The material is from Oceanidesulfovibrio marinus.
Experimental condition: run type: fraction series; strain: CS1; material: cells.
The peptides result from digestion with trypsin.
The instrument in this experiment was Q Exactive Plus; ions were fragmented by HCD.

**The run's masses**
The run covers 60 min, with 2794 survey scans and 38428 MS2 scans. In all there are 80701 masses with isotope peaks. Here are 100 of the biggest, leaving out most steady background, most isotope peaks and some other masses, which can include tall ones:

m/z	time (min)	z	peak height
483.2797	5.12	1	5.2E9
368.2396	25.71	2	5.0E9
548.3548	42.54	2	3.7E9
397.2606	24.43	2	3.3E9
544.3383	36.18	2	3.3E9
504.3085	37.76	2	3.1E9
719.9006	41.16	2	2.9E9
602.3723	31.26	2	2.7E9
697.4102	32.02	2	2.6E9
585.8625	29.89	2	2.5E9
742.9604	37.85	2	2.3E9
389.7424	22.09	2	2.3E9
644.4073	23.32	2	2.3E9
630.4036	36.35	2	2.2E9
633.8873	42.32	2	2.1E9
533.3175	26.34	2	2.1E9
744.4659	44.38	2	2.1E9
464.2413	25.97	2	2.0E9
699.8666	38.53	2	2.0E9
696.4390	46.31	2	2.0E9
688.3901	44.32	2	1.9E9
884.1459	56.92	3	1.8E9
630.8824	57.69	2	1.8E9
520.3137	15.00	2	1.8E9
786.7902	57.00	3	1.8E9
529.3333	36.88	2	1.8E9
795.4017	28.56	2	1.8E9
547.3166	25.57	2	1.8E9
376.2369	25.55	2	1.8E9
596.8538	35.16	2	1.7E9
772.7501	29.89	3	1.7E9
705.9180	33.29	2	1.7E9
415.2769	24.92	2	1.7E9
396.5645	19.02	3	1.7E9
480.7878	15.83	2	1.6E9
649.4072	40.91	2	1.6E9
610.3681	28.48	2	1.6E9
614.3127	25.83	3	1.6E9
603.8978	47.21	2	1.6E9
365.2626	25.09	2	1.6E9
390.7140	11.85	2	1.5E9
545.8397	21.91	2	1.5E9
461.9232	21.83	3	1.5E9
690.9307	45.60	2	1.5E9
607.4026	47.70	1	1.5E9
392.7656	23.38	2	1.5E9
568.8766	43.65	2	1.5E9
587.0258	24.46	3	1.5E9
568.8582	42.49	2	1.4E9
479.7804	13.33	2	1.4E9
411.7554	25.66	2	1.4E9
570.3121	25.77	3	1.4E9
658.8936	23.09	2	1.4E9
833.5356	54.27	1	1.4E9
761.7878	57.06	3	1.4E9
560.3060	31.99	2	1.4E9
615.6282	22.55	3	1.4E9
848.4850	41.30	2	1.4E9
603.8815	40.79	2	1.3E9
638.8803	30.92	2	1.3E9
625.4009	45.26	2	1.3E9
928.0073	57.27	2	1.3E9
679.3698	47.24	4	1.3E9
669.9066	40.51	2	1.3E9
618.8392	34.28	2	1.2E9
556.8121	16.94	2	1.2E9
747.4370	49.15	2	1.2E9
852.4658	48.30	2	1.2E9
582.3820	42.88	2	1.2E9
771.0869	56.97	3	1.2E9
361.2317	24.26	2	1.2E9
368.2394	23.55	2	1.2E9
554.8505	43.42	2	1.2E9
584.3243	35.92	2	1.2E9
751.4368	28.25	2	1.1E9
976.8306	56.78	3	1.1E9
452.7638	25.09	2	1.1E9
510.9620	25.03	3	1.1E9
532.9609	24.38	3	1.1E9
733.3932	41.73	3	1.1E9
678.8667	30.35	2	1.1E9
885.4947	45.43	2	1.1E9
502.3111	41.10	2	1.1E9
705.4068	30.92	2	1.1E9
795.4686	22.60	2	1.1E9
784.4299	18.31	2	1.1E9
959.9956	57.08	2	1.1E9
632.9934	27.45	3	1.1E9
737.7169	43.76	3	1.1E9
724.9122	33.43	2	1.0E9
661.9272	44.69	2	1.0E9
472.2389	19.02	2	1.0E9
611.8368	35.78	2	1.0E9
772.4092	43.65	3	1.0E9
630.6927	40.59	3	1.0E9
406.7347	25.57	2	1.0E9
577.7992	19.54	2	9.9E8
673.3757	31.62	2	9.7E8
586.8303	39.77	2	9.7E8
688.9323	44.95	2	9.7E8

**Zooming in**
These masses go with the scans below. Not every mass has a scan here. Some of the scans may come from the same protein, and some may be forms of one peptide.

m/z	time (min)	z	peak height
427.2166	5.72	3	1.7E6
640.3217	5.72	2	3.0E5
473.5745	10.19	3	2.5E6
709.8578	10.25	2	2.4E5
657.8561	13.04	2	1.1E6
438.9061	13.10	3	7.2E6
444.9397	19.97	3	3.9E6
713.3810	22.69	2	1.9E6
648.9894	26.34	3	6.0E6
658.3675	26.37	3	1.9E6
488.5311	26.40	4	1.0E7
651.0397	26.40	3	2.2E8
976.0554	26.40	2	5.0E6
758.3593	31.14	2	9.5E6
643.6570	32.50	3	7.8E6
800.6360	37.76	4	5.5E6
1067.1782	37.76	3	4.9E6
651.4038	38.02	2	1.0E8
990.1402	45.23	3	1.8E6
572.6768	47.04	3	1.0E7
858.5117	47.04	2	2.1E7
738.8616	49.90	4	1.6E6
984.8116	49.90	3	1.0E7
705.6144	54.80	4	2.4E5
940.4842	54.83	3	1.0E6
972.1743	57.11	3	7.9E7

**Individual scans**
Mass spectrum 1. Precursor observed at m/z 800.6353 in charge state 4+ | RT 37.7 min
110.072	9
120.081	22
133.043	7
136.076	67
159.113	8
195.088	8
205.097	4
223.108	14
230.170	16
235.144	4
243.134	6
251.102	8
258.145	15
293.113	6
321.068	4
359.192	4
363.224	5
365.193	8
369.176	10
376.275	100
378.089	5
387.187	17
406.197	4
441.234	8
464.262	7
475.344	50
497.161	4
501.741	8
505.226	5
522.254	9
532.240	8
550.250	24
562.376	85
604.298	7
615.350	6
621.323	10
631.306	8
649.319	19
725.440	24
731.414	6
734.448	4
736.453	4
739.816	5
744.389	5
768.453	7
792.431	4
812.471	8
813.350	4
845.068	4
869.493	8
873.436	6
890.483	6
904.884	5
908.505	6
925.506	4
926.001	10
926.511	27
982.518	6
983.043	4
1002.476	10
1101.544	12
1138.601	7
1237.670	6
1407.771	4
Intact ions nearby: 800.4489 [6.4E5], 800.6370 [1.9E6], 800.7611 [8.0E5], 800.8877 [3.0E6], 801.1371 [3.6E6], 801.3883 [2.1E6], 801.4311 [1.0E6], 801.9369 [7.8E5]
Labelled peaks:
y1+ 376.275
y2+ 475.344
y3+ 562.376
y4+ 725.440
y4++ 363.224
y5+ 812.471
y6+ 869.493
y7+ 926.511
b3+ 258.145
b4+ 387.187
b5+ 550.250
b6+ 649.319
y7-H2O+ 908.505
b4-H2O+ 369.176
b5-H2O+ 532.240
b6-H2O+ 631.306
a4+ 359.192
a5+ 522.254
a6+ 621.323
internal GF 205.097
internal SY-CO 223.108
internal LE 243.134
internal SY 251.102
internal EY 293.113
internal C(cam)C(cam) 321.068
internal C(cam)C(cam)G 378.089
internal LEY 406.197
internal PC(cam)K(tmt) 615.350
internal PC(cam)K(tmt)E 744.389
internal PC(cam)K(tmt)EE 873.436
internal PC(cam)K(tmt)EEE 1002.476
F immonium 120.081
C(cam) immonium 133.043
Y immonium 136.076
intact tag 230.170
Ranking:
1) SGLEYVPC(cam)K(tmt)EEEVC(cam)C(cam)GFGGSYSVK(tmt) [fairly confident, 90%]

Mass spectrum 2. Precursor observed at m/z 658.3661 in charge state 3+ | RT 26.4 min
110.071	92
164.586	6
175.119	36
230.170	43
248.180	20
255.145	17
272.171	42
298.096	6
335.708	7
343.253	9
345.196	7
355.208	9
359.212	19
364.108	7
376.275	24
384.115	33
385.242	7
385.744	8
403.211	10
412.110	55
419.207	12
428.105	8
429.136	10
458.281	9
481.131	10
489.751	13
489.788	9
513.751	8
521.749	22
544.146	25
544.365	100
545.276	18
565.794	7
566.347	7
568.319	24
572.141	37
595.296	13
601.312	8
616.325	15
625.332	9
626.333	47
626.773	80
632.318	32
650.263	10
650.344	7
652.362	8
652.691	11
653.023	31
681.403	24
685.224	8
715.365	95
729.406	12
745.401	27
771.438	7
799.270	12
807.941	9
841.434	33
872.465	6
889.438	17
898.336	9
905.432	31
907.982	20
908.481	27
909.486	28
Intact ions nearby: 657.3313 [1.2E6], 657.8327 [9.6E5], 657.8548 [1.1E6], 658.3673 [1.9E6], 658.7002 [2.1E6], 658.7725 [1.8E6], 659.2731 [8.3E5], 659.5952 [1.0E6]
Labelled peaks: no assignments
Ranking: none found

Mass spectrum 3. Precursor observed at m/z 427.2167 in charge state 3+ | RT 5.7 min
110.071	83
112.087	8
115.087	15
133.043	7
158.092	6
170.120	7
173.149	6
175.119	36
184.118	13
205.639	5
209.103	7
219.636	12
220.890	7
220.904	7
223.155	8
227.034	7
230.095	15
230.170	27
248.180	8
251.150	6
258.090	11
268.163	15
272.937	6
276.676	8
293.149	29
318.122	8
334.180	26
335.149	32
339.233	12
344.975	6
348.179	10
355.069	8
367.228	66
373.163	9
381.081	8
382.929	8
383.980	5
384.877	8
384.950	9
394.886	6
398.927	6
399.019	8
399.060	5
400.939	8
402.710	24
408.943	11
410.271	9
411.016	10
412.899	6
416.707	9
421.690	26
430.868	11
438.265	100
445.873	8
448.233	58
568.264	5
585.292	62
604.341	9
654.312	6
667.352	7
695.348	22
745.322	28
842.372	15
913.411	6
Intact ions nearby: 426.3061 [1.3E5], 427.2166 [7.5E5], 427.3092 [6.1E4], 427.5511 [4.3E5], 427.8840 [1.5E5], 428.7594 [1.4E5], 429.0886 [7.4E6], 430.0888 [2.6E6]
Labelled peaks:
y1+ 175.119
y2+ 335.149
y3+ 448.233
y4+ 585.292
y4++ 293.149
y5+ 745.322
y5++ 373.163
y6+ 842.372
y6++ 421.690
y7+ 913.411
b1+ 367.228
b1++ 184.118
b2+ 438.265
b2++ 219.636
b3++ 268.163
b4+ 695.348
b4++ 348.179
b5++ 416.707
y1-NH3+ 158.092
y2-NH3+ 318.122
y4-NH3+ 568.264
a1+ 339.233
a2+ 410.271
a4+ 667.352
internal HL-CO 223.155
internal PC(cam)-CO 230.095
internal HL 251.150
internal PC(cam) 258.090
H immonium 110.071
R-NH3 immonium 112.087
C(cam) immonium 133.043
intact tag 230.170
Ranking:
1) (tmt)-HAPC(cam)HLC(cam)R [confident, 99%]

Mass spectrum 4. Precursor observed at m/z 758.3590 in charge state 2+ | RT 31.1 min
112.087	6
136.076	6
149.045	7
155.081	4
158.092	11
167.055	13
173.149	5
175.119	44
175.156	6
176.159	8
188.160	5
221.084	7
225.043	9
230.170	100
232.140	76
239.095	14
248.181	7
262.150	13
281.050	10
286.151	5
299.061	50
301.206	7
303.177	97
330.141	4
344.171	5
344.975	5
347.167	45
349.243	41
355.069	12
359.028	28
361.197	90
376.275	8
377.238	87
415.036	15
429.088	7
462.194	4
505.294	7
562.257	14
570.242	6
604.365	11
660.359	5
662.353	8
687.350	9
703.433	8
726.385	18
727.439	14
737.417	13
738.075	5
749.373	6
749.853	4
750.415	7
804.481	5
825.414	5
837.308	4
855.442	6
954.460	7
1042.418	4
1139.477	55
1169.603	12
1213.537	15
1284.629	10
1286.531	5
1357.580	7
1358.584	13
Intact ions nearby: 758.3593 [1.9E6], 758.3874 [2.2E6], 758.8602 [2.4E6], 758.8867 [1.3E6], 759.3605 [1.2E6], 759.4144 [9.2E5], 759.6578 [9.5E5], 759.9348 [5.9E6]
Labelled peaks:
y1+ 175.119
y3+ 303.177
y6+ 562.257
y10+ 1042.418
y11+ 1139.477
y11++ 570.242
b1+ 377.238
b4+ 662.353
b5+ 825.414
b6+ 954.460
b9+ 1213.537
y1-NH3+ 158.092
y3-NH3+ 286.151
a1+ 349.243
R-NH3 immonium 112.087
Y immonium 136.076
intact tag 230.170
Ranking:
1) (tmt)-FPGMYESGDGAR [confident, 99%]

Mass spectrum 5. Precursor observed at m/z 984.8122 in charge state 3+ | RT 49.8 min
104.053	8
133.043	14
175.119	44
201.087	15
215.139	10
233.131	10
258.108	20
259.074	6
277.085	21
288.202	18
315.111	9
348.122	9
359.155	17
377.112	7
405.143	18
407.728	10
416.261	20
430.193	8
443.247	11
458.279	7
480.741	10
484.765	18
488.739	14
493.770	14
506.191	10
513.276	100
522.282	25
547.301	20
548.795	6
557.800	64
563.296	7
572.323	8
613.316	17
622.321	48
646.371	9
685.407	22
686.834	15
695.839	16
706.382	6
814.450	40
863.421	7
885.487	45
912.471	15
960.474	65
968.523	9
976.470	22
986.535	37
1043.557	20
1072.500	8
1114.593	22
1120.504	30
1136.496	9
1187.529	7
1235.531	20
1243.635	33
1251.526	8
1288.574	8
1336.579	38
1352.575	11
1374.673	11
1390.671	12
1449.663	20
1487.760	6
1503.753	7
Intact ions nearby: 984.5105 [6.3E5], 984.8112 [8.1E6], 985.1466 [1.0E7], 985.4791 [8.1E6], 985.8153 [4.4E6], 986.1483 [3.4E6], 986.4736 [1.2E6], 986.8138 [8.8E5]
Labelled peaks:
y1+ 175.119
y2+ 288.202
y3+ 416.261
y4+ 547.301
y5+ 646.371
y7+ 863.421
y8+ 960.474
y8++ 480.741
y9+ 1120.504
y10+ 1235.531
y11+ 1336.579
y12+ 1449.663
b2+ 458.279
b3+ 572.323
b4+ 685.407
b5+ 814.450
b6+ 885.487
b7+ 986.535
b8+ 1043.557
b9+ 1114.593
b10+ 1243.635
b11+ 1390.671
b12+ 1503.753
b7-H2O+ 968.523
internal EA 201.087
internal IT 215.139
internal GAE 258.108
internal EM(ox)-H2O 259.074
internal EM(ox) 277.085
internal C(cam)PG 315.111
internal AEM(ox) 348.122
internal EATG 359.155
internal TDC(cam) 377.112
internal GAEM(ox) 405.143
internal IITD 443.247
M immonium 104.053
C(cam) immonium 133.043
Ranking:
1) (tmt)-LDNIEATGAEM(ox)IITDC(cam)PGC(cam)VMQIR [confident, 99%]

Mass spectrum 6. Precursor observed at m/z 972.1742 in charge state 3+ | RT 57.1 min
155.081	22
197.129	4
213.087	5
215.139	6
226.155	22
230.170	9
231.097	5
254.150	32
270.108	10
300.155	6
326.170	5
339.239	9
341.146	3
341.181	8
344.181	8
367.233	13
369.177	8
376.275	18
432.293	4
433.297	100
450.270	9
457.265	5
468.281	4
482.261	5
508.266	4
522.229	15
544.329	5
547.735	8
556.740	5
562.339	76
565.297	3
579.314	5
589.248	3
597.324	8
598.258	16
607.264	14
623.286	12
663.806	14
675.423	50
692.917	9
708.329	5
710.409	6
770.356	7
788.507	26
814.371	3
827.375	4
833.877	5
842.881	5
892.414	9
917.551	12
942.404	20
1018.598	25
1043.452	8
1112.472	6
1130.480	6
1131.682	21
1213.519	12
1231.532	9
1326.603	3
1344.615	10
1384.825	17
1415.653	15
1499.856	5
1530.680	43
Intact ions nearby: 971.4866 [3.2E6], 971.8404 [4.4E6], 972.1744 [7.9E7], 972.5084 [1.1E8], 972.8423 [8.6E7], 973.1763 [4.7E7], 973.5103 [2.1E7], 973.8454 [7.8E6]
Labelled peaks:
y1+ 376.275
y2+ 433.297
y3+ 562.339
y4+ 675.423
y5+ 788.507
y6+ 917.551
y7+ 1018.598
y8+ 1131.682
y11+ 1384.825
y11++ 692.917
y12+ 1499.856
b2+ 508.266
b3+ 623.286
b4+ 770.356
b5+ 827.375
b6+ 942.404
b7+ 1043.452
b8+ 1130.480
b9+ 1231.532
b10+ 1344.615
b11+ 1415.653
b12+ 1530.680
y3-H2O+ 544.329
y6-H2O++ 450.270
b8-H2O+ 1112.472
b9-H2O+ 1213.519
b10-H2O+ 1326.603
internal PG 155.081
internal TL-H2O 197.129
internal DP 213.087
internal TL 215.139
internal TE 231.097
internal PGV 254.150
internal DPG 270.108
internal LAD 300.155
internal ITE-H2O 326.170
internal ADPG 341.146
internal ITE 344.181
internal PGVI 367.233
internal DPGV 369.177
internal ITEL 457.265
internal PGVIT 468.281
internal PGVITE 597.324
intact tag 230.170
Ranking:
1) (tmt)-YDDFGDTSTLADPGVITELIEGK(tmt) [confident, 99%]

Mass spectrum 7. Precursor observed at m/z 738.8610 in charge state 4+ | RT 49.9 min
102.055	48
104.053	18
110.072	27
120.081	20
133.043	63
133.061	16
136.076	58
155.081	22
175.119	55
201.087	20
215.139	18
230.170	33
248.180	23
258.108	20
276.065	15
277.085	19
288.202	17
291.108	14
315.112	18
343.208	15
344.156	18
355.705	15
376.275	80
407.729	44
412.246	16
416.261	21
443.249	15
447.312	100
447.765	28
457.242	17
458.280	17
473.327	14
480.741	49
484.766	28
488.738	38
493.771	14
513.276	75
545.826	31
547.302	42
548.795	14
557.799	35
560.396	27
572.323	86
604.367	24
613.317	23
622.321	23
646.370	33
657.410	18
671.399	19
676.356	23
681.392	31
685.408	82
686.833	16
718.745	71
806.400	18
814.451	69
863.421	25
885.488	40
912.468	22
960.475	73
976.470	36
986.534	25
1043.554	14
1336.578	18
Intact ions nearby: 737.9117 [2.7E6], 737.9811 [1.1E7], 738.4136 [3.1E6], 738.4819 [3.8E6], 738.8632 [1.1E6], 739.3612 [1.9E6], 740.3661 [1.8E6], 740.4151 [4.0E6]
Same neutral mass as scan 5, at another charge and at about the same time. Shared peaks include that scan's y2+, y3+, y4+, y5+, y7+, y8+, y8++ and y11+.
Labelled peaks:
y1+ 175.119
y2+ 288.202
y3+ 416.261
y4+ 547.302
y5+ 646.370
y6+ 806.400
y7+ 863.421
y8+ 960.475
y8++ 480.741
y11+ 1336.578
b2+ 458.280
b3+ 572.323
b4+ 685.408
b5+ 814.451
b6+ 885.488
b7+ 986.534
b8+ 1043.554
a4+ 657.410
internal GAE 258.108
internal C(cam)PG 315.112
internal IITD 443.249
E immonium 102.055
M immonium 104.053
C(cam) immonium 133.043
intact tag 230.170
Ranking:
1) (tmt)-LDNIEATGAEM(ox)IITDC(cam)PGC(cam)VMQIR [confident, 99%]

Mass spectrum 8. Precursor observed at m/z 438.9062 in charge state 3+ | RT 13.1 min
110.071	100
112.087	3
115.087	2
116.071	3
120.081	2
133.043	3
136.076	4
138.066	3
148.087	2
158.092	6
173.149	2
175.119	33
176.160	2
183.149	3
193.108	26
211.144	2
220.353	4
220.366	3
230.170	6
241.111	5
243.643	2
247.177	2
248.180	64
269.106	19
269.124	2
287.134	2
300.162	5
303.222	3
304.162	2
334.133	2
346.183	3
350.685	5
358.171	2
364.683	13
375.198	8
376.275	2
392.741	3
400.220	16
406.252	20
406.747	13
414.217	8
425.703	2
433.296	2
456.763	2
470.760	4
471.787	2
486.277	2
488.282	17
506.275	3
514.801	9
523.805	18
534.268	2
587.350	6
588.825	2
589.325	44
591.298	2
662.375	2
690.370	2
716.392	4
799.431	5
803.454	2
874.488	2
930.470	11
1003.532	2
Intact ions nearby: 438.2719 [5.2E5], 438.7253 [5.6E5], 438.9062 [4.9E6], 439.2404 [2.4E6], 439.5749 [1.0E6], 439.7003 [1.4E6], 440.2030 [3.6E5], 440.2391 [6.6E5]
Labelled peaks:
y1+ 175.119
y2+ 304.162
y3+ 375.198
y4+ 488.282
y5+ 587.350
y6+ 716.392
b3++ 300.162
b4++ 364.683
b5++ 414.217
b6++ 470.760
b7++ 506.275
y1-NH3+ 158.092
y2-NH3+ 287.134
y3-NH3+ 358.171
y7-H2O+ 799.431
y7-H2O++ 400.220
y8-H2O+ 930.470
H immonium 110.071
R-NH3 immonium 112.087
intact tag 230.170
Ranking:
1) (tmt)-HMTEVLAER [confident, 99%]

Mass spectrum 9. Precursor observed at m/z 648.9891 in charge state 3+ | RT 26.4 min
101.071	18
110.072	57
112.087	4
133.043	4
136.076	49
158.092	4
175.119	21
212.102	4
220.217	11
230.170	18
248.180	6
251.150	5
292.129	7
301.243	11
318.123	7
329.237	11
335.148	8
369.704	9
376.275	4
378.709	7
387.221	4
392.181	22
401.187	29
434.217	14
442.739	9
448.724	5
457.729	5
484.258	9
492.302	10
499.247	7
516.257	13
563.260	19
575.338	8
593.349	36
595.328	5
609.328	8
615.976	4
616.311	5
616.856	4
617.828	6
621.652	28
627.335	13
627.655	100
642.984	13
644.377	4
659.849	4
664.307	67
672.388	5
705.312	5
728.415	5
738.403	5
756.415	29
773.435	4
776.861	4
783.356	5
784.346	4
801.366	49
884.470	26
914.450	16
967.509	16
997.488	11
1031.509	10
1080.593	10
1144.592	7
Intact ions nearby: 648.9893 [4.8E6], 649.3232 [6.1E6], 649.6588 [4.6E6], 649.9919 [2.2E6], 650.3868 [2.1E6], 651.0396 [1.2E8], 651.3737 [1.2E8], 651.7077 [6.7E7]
Labelled peaks:
y1+ 175.119
y2+ 335.148
y3+ 434.217
y4+ 563.260
y5+ 664.307
y6+ 801.366
y6++ 401.187
y7+ 914.450
y7++ 457.729
b1+ 329.237
b2+ 492.302
b3+ 593.349
b4+ 756.415
b5+ 884.470
b6+ 1031.509
b7+ 1144.592
y1-NH3+ 158.092
y2-NH3+ 318.123
y6-H2O+ 783.356
y6-NH3+ 784.346
y6-H2O++ 392.181
y7-H2O++ 448.724
y8-CH4SO+ 997.488
b3-H2O+ 575.338
b4-H2O+ 738.403
b6-CH4SO+ 967.509
b7-CH4SO+ 1080.593
a1+ 301.243
a4+ 728.415
p-CH4SO+++ 627.655
p-H2O+++ 642.984
internal LH 251.150
internal YQ 292.129
Q immonium 101.071
H immonium 110.072
R-NH3 immonium 112.087
C(cam) immonium 133.043
Y immonium 136.076
intact tag 230.170
Ranking:
1) (tmt)-VYTYQM(ox)LHTEVC(cam)R [confident, 99%]

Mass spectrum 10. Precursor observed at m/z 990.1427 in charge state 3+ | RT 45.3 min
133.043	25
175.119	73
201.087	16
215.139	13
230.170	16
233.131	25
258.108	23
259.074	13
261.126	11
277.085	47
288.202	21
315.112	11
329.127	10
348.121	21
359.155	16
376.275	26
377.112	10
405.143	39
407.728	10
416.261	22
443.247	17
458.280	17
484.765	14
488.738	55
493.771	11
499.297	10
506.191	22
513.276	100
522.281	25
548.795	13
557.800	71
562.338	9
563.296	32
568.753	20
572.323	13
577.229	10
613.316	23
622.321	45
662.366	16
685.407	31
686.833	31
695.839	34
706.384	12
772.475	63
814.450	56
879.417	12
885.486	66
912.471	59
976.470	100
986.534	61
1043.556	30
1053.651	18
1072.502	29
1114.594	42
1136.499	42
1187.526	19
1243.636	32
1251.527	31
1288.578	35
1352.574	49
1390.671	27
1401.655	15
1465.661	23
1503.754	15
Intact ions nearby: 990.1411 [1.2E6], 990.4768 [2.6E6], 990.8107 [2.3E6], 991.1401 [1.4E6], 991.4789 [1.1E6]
Against scan 7, this peptide measures about 15.99 Da heavier. Shared peaks include scan 7's b4+, b5+, b6+, b7+, b8+, y1+, y2+ and y3+. Moved by the same mass, divided by the ion's charge: scan 7's y4+ to 563.296, y5+ to 662.366, y7+ to 879.417, y8+ to 976.470, y8++ to 488.738.
Labelled peaks:
y1+ 175.119
y2+ 288.202
y3+ 416.261
y4+ 563.296
y5+ 662.366
y7+ 879.417
y8+ 976.470
y8++ 488.738
y9+ 1136.499
y9++ 568.753
y10+ 1251.527
y11+ 1352.574
y12+ 1465.661
b2+ 458.280
b3+ 572.323
b4+ 685.407
b5+ 814.450
b6+ 885.486
b7+ 986.534
b8+ 1043.556
b9+ 1114.594
b10+ 1243.636
b11+ 1390.671
b12+ 1503.754
y4-CH4SO+ 499.297
y8-CH4SO+ 912.471
y9-CH4SO+ 1072.502
y10-CH4SO+ 1187.526
y11-CH4SO+ 1288.578
y12-CH4SO+ 1401.655
internal EA 201.087
internal IT 215.139
internal M(ox)I-CO 233.131
internal GAE 258.108
internal EM(ox)-H2O 259.074
internal M(ox)I 261.126
internal EM(ox) 277.085
internal C(cam)PG 315.112
internal AEM(ox) 348.121
internal EATG 359.155
internal TDC(cam) 377.112
internal GAEM(ox) 405.143
internal IITD 443.247
C(cam) immonium 133.043
intact tag 230.170
Ranking:
1) (tmt)-LDNIEATGAEM(ox)IITDC(cam)PGC(cam)VM(ox)QIR [confident, 99%]

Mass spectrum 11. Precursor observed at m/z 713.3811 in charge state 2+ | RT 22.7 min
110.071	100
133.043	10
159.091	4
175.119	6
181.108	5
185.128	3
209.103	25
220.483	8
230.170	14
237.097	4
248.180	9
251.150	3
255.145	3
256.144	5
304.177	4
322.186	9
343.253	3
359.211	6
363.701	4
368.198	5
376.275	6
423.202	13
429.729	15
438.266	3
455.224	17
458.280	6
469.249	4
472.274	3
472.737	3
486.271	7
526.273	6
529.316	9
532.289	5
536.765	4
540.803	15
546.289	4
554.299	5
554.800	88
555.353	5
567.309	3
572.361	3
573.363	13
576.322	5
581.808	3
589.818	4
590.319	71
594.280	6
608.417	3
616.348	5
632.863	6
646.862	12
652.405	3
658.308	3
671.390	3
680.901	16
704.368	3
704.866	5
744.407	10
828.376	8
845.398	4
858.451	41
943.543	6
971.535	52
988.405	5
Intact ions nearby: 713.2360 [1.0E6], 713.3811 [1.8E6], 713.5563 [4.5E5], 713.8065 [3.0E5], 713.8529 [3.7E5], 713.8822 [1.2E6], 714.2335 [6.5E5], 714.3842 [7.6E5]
Labelled peaks:
y4+ 455.224
b1+ 359.211
b2+ 458.280
b3+ 529.316
b4+ 616.348
b5+ 744.407
b6+ 858.451
b7+ 971.535
b8++ 554.800
b9++ 590.319
b10++ 646.862
b8-NH3++ 546.289
b9-NH3++ 581.808
a7+ 943.543
p-H2O++ 704.368
p-NH3++ 704.866
internal HA-CO 181.108
internal AI 185.128
internal HA 209.103
internal IH 251.150
internal IHA 322.186
H immonium 110.071
intact tag 230.170
Ranking:
1) (tmt)-EVASQNIHAID [confident, 99%]

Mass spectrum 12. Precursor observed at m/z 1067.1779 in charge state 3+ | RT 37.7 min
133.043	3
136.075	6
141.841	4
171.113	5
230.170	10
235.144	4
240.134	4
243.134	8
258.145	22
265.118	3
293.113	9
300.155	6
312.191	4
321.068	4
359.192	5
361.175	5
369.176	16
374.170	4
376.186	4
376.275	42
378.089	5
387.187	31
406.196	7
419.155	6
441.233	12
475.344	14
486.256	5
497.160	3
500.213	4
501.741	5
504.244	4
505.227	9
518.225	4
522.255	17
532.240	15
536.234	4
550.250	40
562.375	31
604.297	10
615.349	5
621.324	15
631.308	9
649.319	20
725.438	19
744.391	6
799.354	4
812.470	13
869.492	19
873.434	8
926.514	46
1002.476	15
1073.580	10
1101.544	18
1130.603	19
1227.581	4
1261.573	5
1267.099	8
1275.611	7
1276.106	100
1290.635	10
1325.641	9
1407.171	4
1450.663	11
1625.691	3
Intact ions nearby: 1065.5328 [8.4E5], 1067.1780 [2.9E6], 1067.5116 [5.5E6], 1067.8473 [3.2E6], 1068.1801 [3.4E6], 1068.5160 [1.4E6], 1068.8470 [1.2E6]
Same neutral mass as scan 1, at another charge and at about the same time. Shared peaks include that scan's b6+, y1+, y2+, y3+, y4+, y5+, y6+ and y7+.
Labelled peaks:
y1+ 376.275
y2+ 475.344
y3+ 562.375
y4+ 725.438
y5+ 812.470
y6+ 869.492
y7+ 926.514
y8+ 1073.580
y9+ 1130.603
y10+ 1290.635
y11+ 1450.663
y17++ 1227.581
y18++ 1276.106
y19++ 1325.641
y20++ 1407.171
b3+ 258.145
b4+ 387.187
b5+ 550.250
b6+ 649.319
y18-H2O++ 1267.099
b3-H2O+ 240.134
b4-H2O+ 369.176
b5-H2O+ 532.240
b6-H2O+ 631.308
a4+ 359.192
a5+ 522.255
a6+ 621.324
internal GL 171.113
internal LE 243.134
internal EY-CO 265.118
internal EY 293.113
internal GLE 300.155
internal C(cam)C(cam) 321.068
internal C(cam)C(cam)G 378.089
internal LEY 406.196
internal PC(cam)K(tmt) 615.349
internal PC(cam)K(tmt)E 744.391
internal PC(cam)K(tmt)EE 873.434
internal PC(cam)K(tmt)EEE 1002.476
C(cam) immonium 133.043
Y immonium 136.075
intact tag 230.170
Ranking:
1) SGLEYVPC(cam)K(tmt)EEEVC(cam)C(cam)GFGGSYSVK(tmt) [confident, 99%]

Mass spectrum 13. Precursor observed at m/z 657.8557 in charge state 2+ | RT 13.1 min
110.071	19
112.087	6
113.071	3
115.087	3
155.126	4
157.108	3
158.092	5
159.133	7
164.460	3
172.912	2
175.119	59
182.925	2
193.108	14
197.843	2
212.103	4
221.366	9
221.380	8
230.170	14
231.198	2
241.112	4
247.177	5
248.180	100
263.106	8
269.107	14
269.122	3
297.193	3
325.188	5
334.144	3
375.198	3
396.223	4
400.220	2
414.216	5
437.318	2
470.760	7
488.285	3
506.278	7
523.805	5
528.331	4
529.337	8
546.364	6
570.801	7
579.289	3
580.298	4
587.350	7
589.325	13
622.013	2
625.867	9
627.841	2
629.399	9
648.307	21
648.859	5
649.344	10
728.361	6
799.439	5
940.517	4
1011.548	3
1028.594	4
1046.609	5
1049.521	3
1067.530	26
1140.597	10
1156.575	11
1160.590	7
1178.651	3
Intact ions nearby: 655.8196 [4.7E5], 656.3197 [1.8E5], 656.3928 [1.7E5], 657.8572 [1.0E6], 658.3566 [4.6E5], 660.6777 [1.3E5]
The same neutral mass as scan 8, at another charge and at about the same time. Shared peaks include scan 8's b5++, b6++, b7++, y1+, y3+, y4+ and y5+.
Labelled peaks:
y1+ 175.119
y3+ 375.198
y4+ 488.285
y5+ 587.350
b4+ 728.361
b5++ 414.216
b6+ 940.517
b6++ 470.760
b7+ 1011.548
b7++ 506.278
b8+ 1140.597
b8++ 570.801
y1-H2O+ 157.108
y1-NH3+ 158.092
y7-H2O+ 799.439
y7-H2O++ 400.220
p-NH3++ 649.344
H immonium 110.071
R-NH3 immonium 112.087
intact tag 230.170
Ranking:
1) (tmt)-HMTEVLAER [fairly confident, 95%]

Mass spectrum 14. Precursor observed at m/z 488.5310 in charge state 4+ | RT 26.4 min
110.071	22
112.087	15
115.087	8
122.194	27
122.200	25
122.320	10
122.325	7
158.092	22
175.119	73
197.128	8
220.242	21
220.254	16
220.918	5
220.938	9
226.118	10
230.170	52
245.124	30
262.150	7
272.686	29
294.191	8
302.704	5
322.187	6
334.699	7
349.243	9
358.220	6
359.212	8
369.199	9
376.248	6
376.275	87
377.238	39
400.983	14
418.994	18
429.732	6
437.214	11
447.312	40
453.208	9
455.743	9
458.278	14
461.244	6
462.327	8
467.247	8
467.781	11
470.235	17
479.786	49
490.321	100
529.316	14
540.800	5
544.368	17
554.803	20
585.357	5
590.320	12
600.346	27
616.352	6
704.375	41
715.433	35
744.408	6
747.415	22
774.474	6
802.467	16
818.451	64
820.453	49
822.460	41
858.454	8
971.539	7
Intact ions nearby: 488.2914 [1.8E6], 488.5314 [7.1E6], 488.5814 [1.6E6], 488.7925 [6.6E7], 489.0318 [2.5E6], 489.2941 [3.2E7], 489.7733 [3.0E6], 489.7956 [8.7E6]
Against scan 11, this peptide measures about 525.35 Da heavier. The peaks in common include scan 11's b2+, b3+, b4+, b5+, b6+, b7+, b8++ and b9++.
Labelled peaks:
y1+ 376.275
y2+ 447.312
y3+ 544.368
y3++ 272.686
y12++ 747.415
b1+ 359.212
b2+ 458.278
b3+ 529.316
b4+ 616.352
b5+ 744.408
b6+ 858.454
b7+ 971.539
b8++ 554.803
b9++ 590.320
b11++ 704.375
internal IHA 322.187
internal HAID 437.214
H immonium 110.071
intact tag 230.170
Ranking:
1) (tmt)-EVASQNIHAIDPAK(tmt) [confident, 99%]

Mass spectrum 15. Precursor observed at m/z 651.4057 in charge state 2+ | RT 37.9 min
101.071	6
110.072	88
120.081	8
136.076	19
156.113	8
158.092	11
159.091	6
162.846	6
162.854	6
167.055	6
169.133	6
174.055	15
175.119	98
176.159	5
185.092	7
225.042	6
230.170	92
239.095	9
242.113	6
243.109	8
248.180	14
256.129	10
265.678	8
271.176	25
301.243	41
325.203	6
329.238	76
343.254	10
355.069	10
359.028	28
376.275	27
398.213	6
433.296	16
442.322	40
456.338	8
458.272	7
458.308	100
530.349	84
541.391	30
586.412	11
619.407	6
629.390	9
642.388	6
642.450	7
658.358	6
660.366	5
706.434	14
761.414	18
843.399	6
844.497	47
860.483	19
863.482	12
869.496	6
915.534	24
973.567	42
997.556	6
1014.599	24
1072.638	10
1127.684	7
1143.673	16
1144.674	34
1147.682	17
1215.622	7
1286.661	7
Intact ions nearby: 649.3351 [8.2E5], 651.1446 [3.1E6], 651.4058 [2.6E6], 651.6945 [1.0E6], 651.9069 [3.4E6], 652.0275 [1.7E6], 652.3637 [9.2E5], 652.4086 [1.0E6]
Labelled peaks:
y1+ 175.119
y4+ 458.308
y6+ 660.366
y7+ 761.414
y8+ 860.483
y9+ 973.567
b1+ 329.238
b2+ 442.322
b3+ 541.391
b6+ 844.497
b7+ 915.534
b8+ 1014.599
b9+ 1127.684
y1-NH3+ 158.092
y2-NH3+ 271.176
a1+ 301.243
intact tag 230.170
Ranking:
1) (tmt)-VLVTSDAVLR [confident, 99%]

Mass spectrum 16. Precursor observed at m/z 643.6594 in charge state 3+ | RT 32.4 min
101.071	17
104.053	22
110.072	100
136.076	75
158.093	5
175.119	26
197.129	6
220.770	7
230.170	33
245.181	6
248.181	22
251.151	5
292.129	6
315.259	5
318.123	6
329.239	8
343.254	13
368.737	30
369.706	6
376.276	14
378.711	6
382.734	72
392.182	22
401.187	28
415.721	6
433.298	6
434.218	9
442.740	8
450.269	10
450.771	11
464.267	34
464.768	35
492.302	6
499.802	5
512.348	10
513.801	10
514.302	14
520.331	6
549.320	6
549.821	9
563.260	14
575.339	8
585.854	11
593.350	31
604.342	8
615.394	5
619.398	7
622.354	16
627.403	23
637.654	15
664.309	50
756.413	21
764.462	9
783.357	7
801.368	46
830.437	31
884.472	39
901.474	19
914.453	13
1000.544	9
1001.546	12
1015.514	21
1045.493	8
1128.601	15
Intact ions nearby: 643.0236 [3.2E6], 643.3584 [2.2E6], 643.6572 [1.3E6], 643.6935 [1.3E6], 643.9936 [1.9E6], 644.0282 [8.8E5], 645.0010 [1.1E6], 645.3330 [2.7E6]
Relative to scan 9, this peptide measures about 15.99 Da lighter. Shared peaks include that scan's b5+, y1+, y3+, y4+, y5+, y6+, y6++ and y7+. Moved by the same mass: that scan's b6+ to 1015.514, b7+ to 1128.601.
Labelled peaks:
y1+ 175.119
y3+ 434.218
y4+ 563.260
y5+ 664.309
y6+ 801.368
y6++ 401.187
y7+ 914.453
y8+ 1045.493
b1+ 329.239
b2+ 492.302
b3+ 593.350
b4+ 756.413
b5+ 884.472
b6+ 1015.514
b7+ 1128.601
y1-NH3+ 158.093
y2-NH3+ 318.123
y6-H2O+ 783.357
y6-H2O++ 392.182
b3-H2O+ 575.339
p-H2O+++ 637.654
internal LH 251.151
internal YQ 292.129
Q immonium 101.071
M immonium 104.053
H immonium 110.072
Y immonium 136.076
intact tag 230.170
Ranking:
1) (tmt)-VYTYQMLHTEVC(cam)R [confident, 99%]

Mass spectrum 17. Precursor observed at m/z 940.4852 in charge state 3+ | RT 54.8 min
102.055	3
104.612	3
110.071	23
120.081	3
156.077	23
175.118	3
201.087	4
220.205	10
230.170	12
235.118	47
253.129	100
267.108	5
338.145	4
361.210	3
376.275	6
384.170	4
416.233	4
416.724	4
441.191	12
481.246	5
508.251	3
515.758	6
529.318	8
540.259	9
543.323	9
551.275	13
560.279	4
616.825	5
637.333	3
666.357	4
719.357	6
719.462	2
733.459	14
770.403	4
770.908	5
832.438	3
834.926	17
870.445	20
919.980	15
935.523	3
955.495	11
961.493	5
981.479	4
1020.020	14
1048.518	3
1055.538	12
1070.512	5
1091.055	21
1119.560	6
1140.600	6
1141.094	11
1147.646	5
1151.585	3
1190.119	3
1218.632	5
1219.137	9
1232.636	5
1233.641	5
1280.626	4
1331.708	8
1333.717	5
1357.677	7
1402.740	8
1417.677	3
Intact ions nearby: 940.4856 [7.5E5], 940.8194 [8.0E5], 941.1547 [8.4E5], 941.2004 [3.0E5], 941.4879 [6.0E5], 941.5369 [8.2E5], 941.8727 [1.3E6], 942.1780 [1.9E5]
Labelled peaks:
y1+ 156.077
y2+ 253.129
y3+ 384.170
y4+ 441.191
y5+ 540.259
y10+ 981.479
y12+ 1151.585
y13+ 1280.626
y14+ 1417.677
b1+ 361.210
b5+ 719.357
b6+ 832.438
b7+ 961.493
b8+ 1048.518
b9+ 1119.560
b10+ 1232.636
b11+ 1331.708
b12+ 1402.740
b13++ 770.403
b14++ 834.926
b15++ 870.445
b16++ 919.980
b17++ 955.495
b18++ 1020.020
b19++ 1055.538
b20++ 1091.055
b22++ 1190.119
b23++ 1218.632
y2-H2O+ 235.118
internal AE 201.087
internal HE 267.108
internal AHE 338.145
E immonium 102.055
H immonium 110.071
intact tag 230.170
b13++ M+1 770.908
b23++ M+1 1219.137
b10+ M+1 1233.641
Ranking:
1) (tmt)-MGTAEIESALVAHEAVAEAAVVGMPH [confident, 99%]

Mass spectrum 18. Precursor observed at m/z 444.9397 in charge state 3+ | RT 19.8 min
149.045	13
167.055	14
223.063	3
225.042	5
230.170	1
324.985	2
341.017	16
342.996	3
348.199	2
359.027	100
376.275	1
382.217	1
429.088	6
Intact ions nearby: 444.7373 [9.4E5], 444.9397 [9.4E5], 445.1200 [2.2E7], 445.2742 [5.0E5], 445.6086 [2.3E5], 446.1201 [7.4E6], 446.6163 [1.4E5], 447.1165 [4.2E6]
Labelled peaks:
y1+ 376.275
b4++ 382.217
intact tag 230.170
Ranking:
1) (tmt)-RTFEPPK(tmt) [fairly confident, 90%]

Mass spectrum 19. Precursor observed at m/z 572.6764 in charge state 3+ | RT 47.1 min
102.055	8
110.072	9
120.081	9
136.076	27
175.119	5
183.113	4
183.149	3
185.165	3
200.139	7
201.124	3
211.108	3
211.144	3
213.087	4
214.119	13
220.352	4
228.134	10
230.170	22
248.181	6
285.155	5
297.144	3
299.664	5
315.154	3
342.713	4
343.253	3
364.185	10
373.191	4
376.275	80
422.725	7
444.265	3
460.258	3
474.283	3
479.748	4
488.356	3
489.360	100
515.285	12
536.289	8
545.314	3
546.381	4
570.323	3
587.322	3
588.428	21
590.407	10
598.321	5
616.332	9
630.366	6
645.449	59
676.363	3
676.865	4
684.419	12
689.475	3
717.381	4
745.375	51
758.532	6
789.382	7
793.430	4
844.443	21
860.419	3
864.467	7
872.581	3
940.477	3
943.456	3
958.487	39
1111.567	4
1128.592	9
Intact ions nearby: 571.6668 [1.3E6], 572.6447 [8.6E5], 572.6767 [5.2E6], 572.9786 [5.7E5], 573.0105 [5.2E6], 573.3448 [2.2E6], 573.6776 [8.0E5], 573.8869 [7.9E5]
Labelled peaks:
y1+ 376.275
y2+ 489.360
y3+ 588.428
y4+ 645.449
y5+ 758.532
y6+ 872.581
b3+ 515.285
b4+ 616.332
b5+ 745.375
b6+ 844.443
b7+ 958.487
b9+ 1128.592
b4-H2O+ 598.321
b7-H2O+ 940.477
b9-NH3+ 1111.567
a5+ 717.381
internal NL-CO 200.139
internal VN 214.119
internal NL 228.134
internal NLG 285.155
E immonium 102.055
intact tag 230.170
Ranking:
1) (tmt)-PGMTEVNLGVLK(tmt) [fairly confident, 90%]

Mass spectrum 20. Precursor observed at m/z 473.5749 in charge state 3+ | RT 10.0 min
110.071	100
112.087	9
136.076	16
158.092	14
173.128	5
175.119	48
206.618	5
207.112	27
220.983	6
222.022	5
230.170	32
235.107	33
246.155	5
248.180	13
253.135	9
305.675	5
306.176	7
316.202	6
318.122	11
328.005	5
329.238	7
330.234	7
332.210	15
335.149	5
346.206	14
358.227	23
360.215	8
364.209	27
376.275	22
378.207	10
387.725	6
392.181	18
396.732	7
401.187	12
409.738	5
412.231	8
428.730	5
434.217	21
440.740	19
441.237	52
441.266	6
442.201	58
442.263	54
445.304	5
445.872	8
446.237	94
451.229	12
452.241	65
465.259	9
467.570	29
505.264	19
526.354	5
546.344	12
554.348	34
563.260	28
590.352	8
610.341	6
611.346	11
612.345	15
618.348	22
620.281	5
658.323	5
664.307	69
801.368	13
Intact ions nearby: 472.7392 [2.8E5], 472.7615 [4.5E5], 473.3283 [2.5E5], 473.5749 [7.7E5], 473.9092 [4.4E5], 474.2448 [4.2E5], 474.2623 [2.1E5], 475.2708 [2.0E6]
Compared with scan 9, the neutral mass is about 526.24 Da lighter. The peaks in common include that scan's y1+, y2+, y3+, y4+, y5+, y6+ and y6++. Moved by the same mass: scan 9's b5+ to 358.227 (b1+ here), b6+ to 505.264 (b2+ here), b7+ to 618.348 (b3+ here).
Labelled peaks:
y1+ 175.119
y2+ 335.149
y3+ 434.217
y4+ 563.260
y5+ 664.307
y6+ 801.368
y6++ 401.187
b1+ 358.227
b2+ 505.264
b3+ 618.348
b4++ 378.207
b5++ 428.730
y1-NH3+ 158.092
y2-NH3+ 318.122
y6-H2O++ 392.181
b2-CH4SO+ 441.266
b3-CH4SO+ 554.348
a1+ 330.234
a3+ 590.352
p-CH4SO+++ 452.241
p-H2O+++ 467.570
H immonium 110.071
R-NH3 immonium 112.087
intact tag 230.170
Ranking:
1) (tmt)-QM(ox)LHTEVC(cam)R [confident, 99%]

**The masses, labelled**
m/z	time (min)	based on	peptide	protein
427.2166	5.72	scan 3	(tmt)-HAPC(cam)HLC(cam)R	4Fe-4S dicluster domain-containing protein (A0ABX6NFS2)
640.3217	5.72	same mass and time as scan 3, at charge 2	(tmt)-HAPC(cam)HLC(cam)R	4Fe-4S dicluster domain-containing protein (A0ABX6NFS2)
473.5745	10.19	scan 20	(tmt)-QM(ox)LHTEVC(cam)R	acs
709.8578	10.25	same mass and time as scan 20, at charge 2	(tmt)-QM(ox)LHTEVC(cam)R	acs
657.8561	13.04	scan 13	(tmt)-HMTEVLAER	4Fe-4S dicluster domain-containing protein (A0ABX6NFS2)
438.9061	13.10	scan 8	(tmt)-HMTEVLAER	4Fe-4S dicluster domain-containing protein (A0ABX6NFS2)
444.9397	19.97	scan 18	(tmt)-RTFEPPK(tmt)	acs
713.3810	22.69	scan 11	(tmt)-EVASQNIHAID	4Fe-4S dicluster domain-containing protein (A0ABX6NFS2)
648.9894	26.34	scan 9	(tmt)-VYTYQM(ox)LHTEVC(cam)R	acs
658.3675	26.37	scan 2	unknown	-
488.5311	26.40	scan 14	(tmt)-EVASQNIHAIDPAK(tmt)	4Fe-4S dicluster domain-containing protein (A0ABX6NFS2)
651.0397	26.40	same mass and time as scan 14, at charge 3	(tmt)-EVASQNIHAIDPAK(tmt)	4Fe-4S dicluster domain-containing protein (A0ABX6NFS2)
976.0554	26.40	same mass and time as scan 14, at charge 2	(tmt)-EVASQNIHAIDPAK(tmt)	4Fe-4S dicluster domain-containing protein (A0ABX6NFS2)
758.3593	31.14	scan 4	(tmt)-FPGMYESGDGAR	acs
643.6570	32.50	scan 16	(tmt)-VYTYQMLHTEVC(cam)R	acs
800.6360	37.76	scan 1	SGLEYVPC(cam)K(tmt)EEEVC(cam)C(cam)GFGGSYSVK(tmt)	4Fe-4S dicluster domain-containing protein (A0ABX6NFS2)
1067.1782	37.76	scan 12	SGLEYVPC(cam)K(tmt)EEEVC(cam)C(cam)GFGGSYSVK(tmt)	4Fe-4S dicluster domain-containing protein (A0ABX6NFS2)
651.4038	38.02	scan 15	(tmt)-VLVTSDAVLR	acs
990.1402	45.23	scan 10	(tmt)-LDNIEATGAEM(ox)IITDC(cam)PGC(cam)VM(ox)QIR	4Fe-4S dicluster domain-containing protein (A0ABX6NFS2)
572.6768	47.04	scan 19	(tmt)-PGMTEVNLGVLK(tmt)	-
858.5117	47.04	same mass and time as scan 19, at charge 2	(tmt)-PGMTEVNLGVLK(tmt)	-
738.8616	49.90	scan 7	(tmt)-LDNIEATGAEM(ox)IITDC(cam)PGC(cam)VMQIR	4Fe-4S dicluster domain-containing protein (A0ABX6NFS2)
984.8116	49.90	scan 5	(tmt)-LDNIEATGAEM(ox)IITDC(cam)PGC(cam)VMQIR	4Fe-4S dicluster domain-containing protein (A0ABX6NFS2)
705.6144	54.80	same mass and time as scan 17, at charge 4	(tmt)-MGTAEIESALVAHEAVAEAAVVGMPH	acs
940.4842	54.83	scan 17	(tmt)-MGTAEIESALVAHEAVAEAAVVGMPH	acs
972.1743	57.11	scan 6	(tmt)-YDDFGDTSTLADPGVITELIEGK(tmt)	acs

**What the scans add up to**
- Scans 1, 3, 5, 7, 8, 10, 11, 12, 13 and 14: 6 peptides of 4Fe-4S dicluster domain-containing protein (E8L03_10985, A0ABX6NFS2). These scans cover residues 536-549, 616-623, 638-661, 674-697 and 711-719 of its 722 residues.
- Scans 4, 6, 9, 15, 16, 17, 18 and 20: 7 peptides of Acetyl-coenzyme A synthetase (acs, A0ABX6NI47). These scans cover residues 14-20, 117-129, 192-201, 502-513, 537-562 and 633-655 of its 663 residues.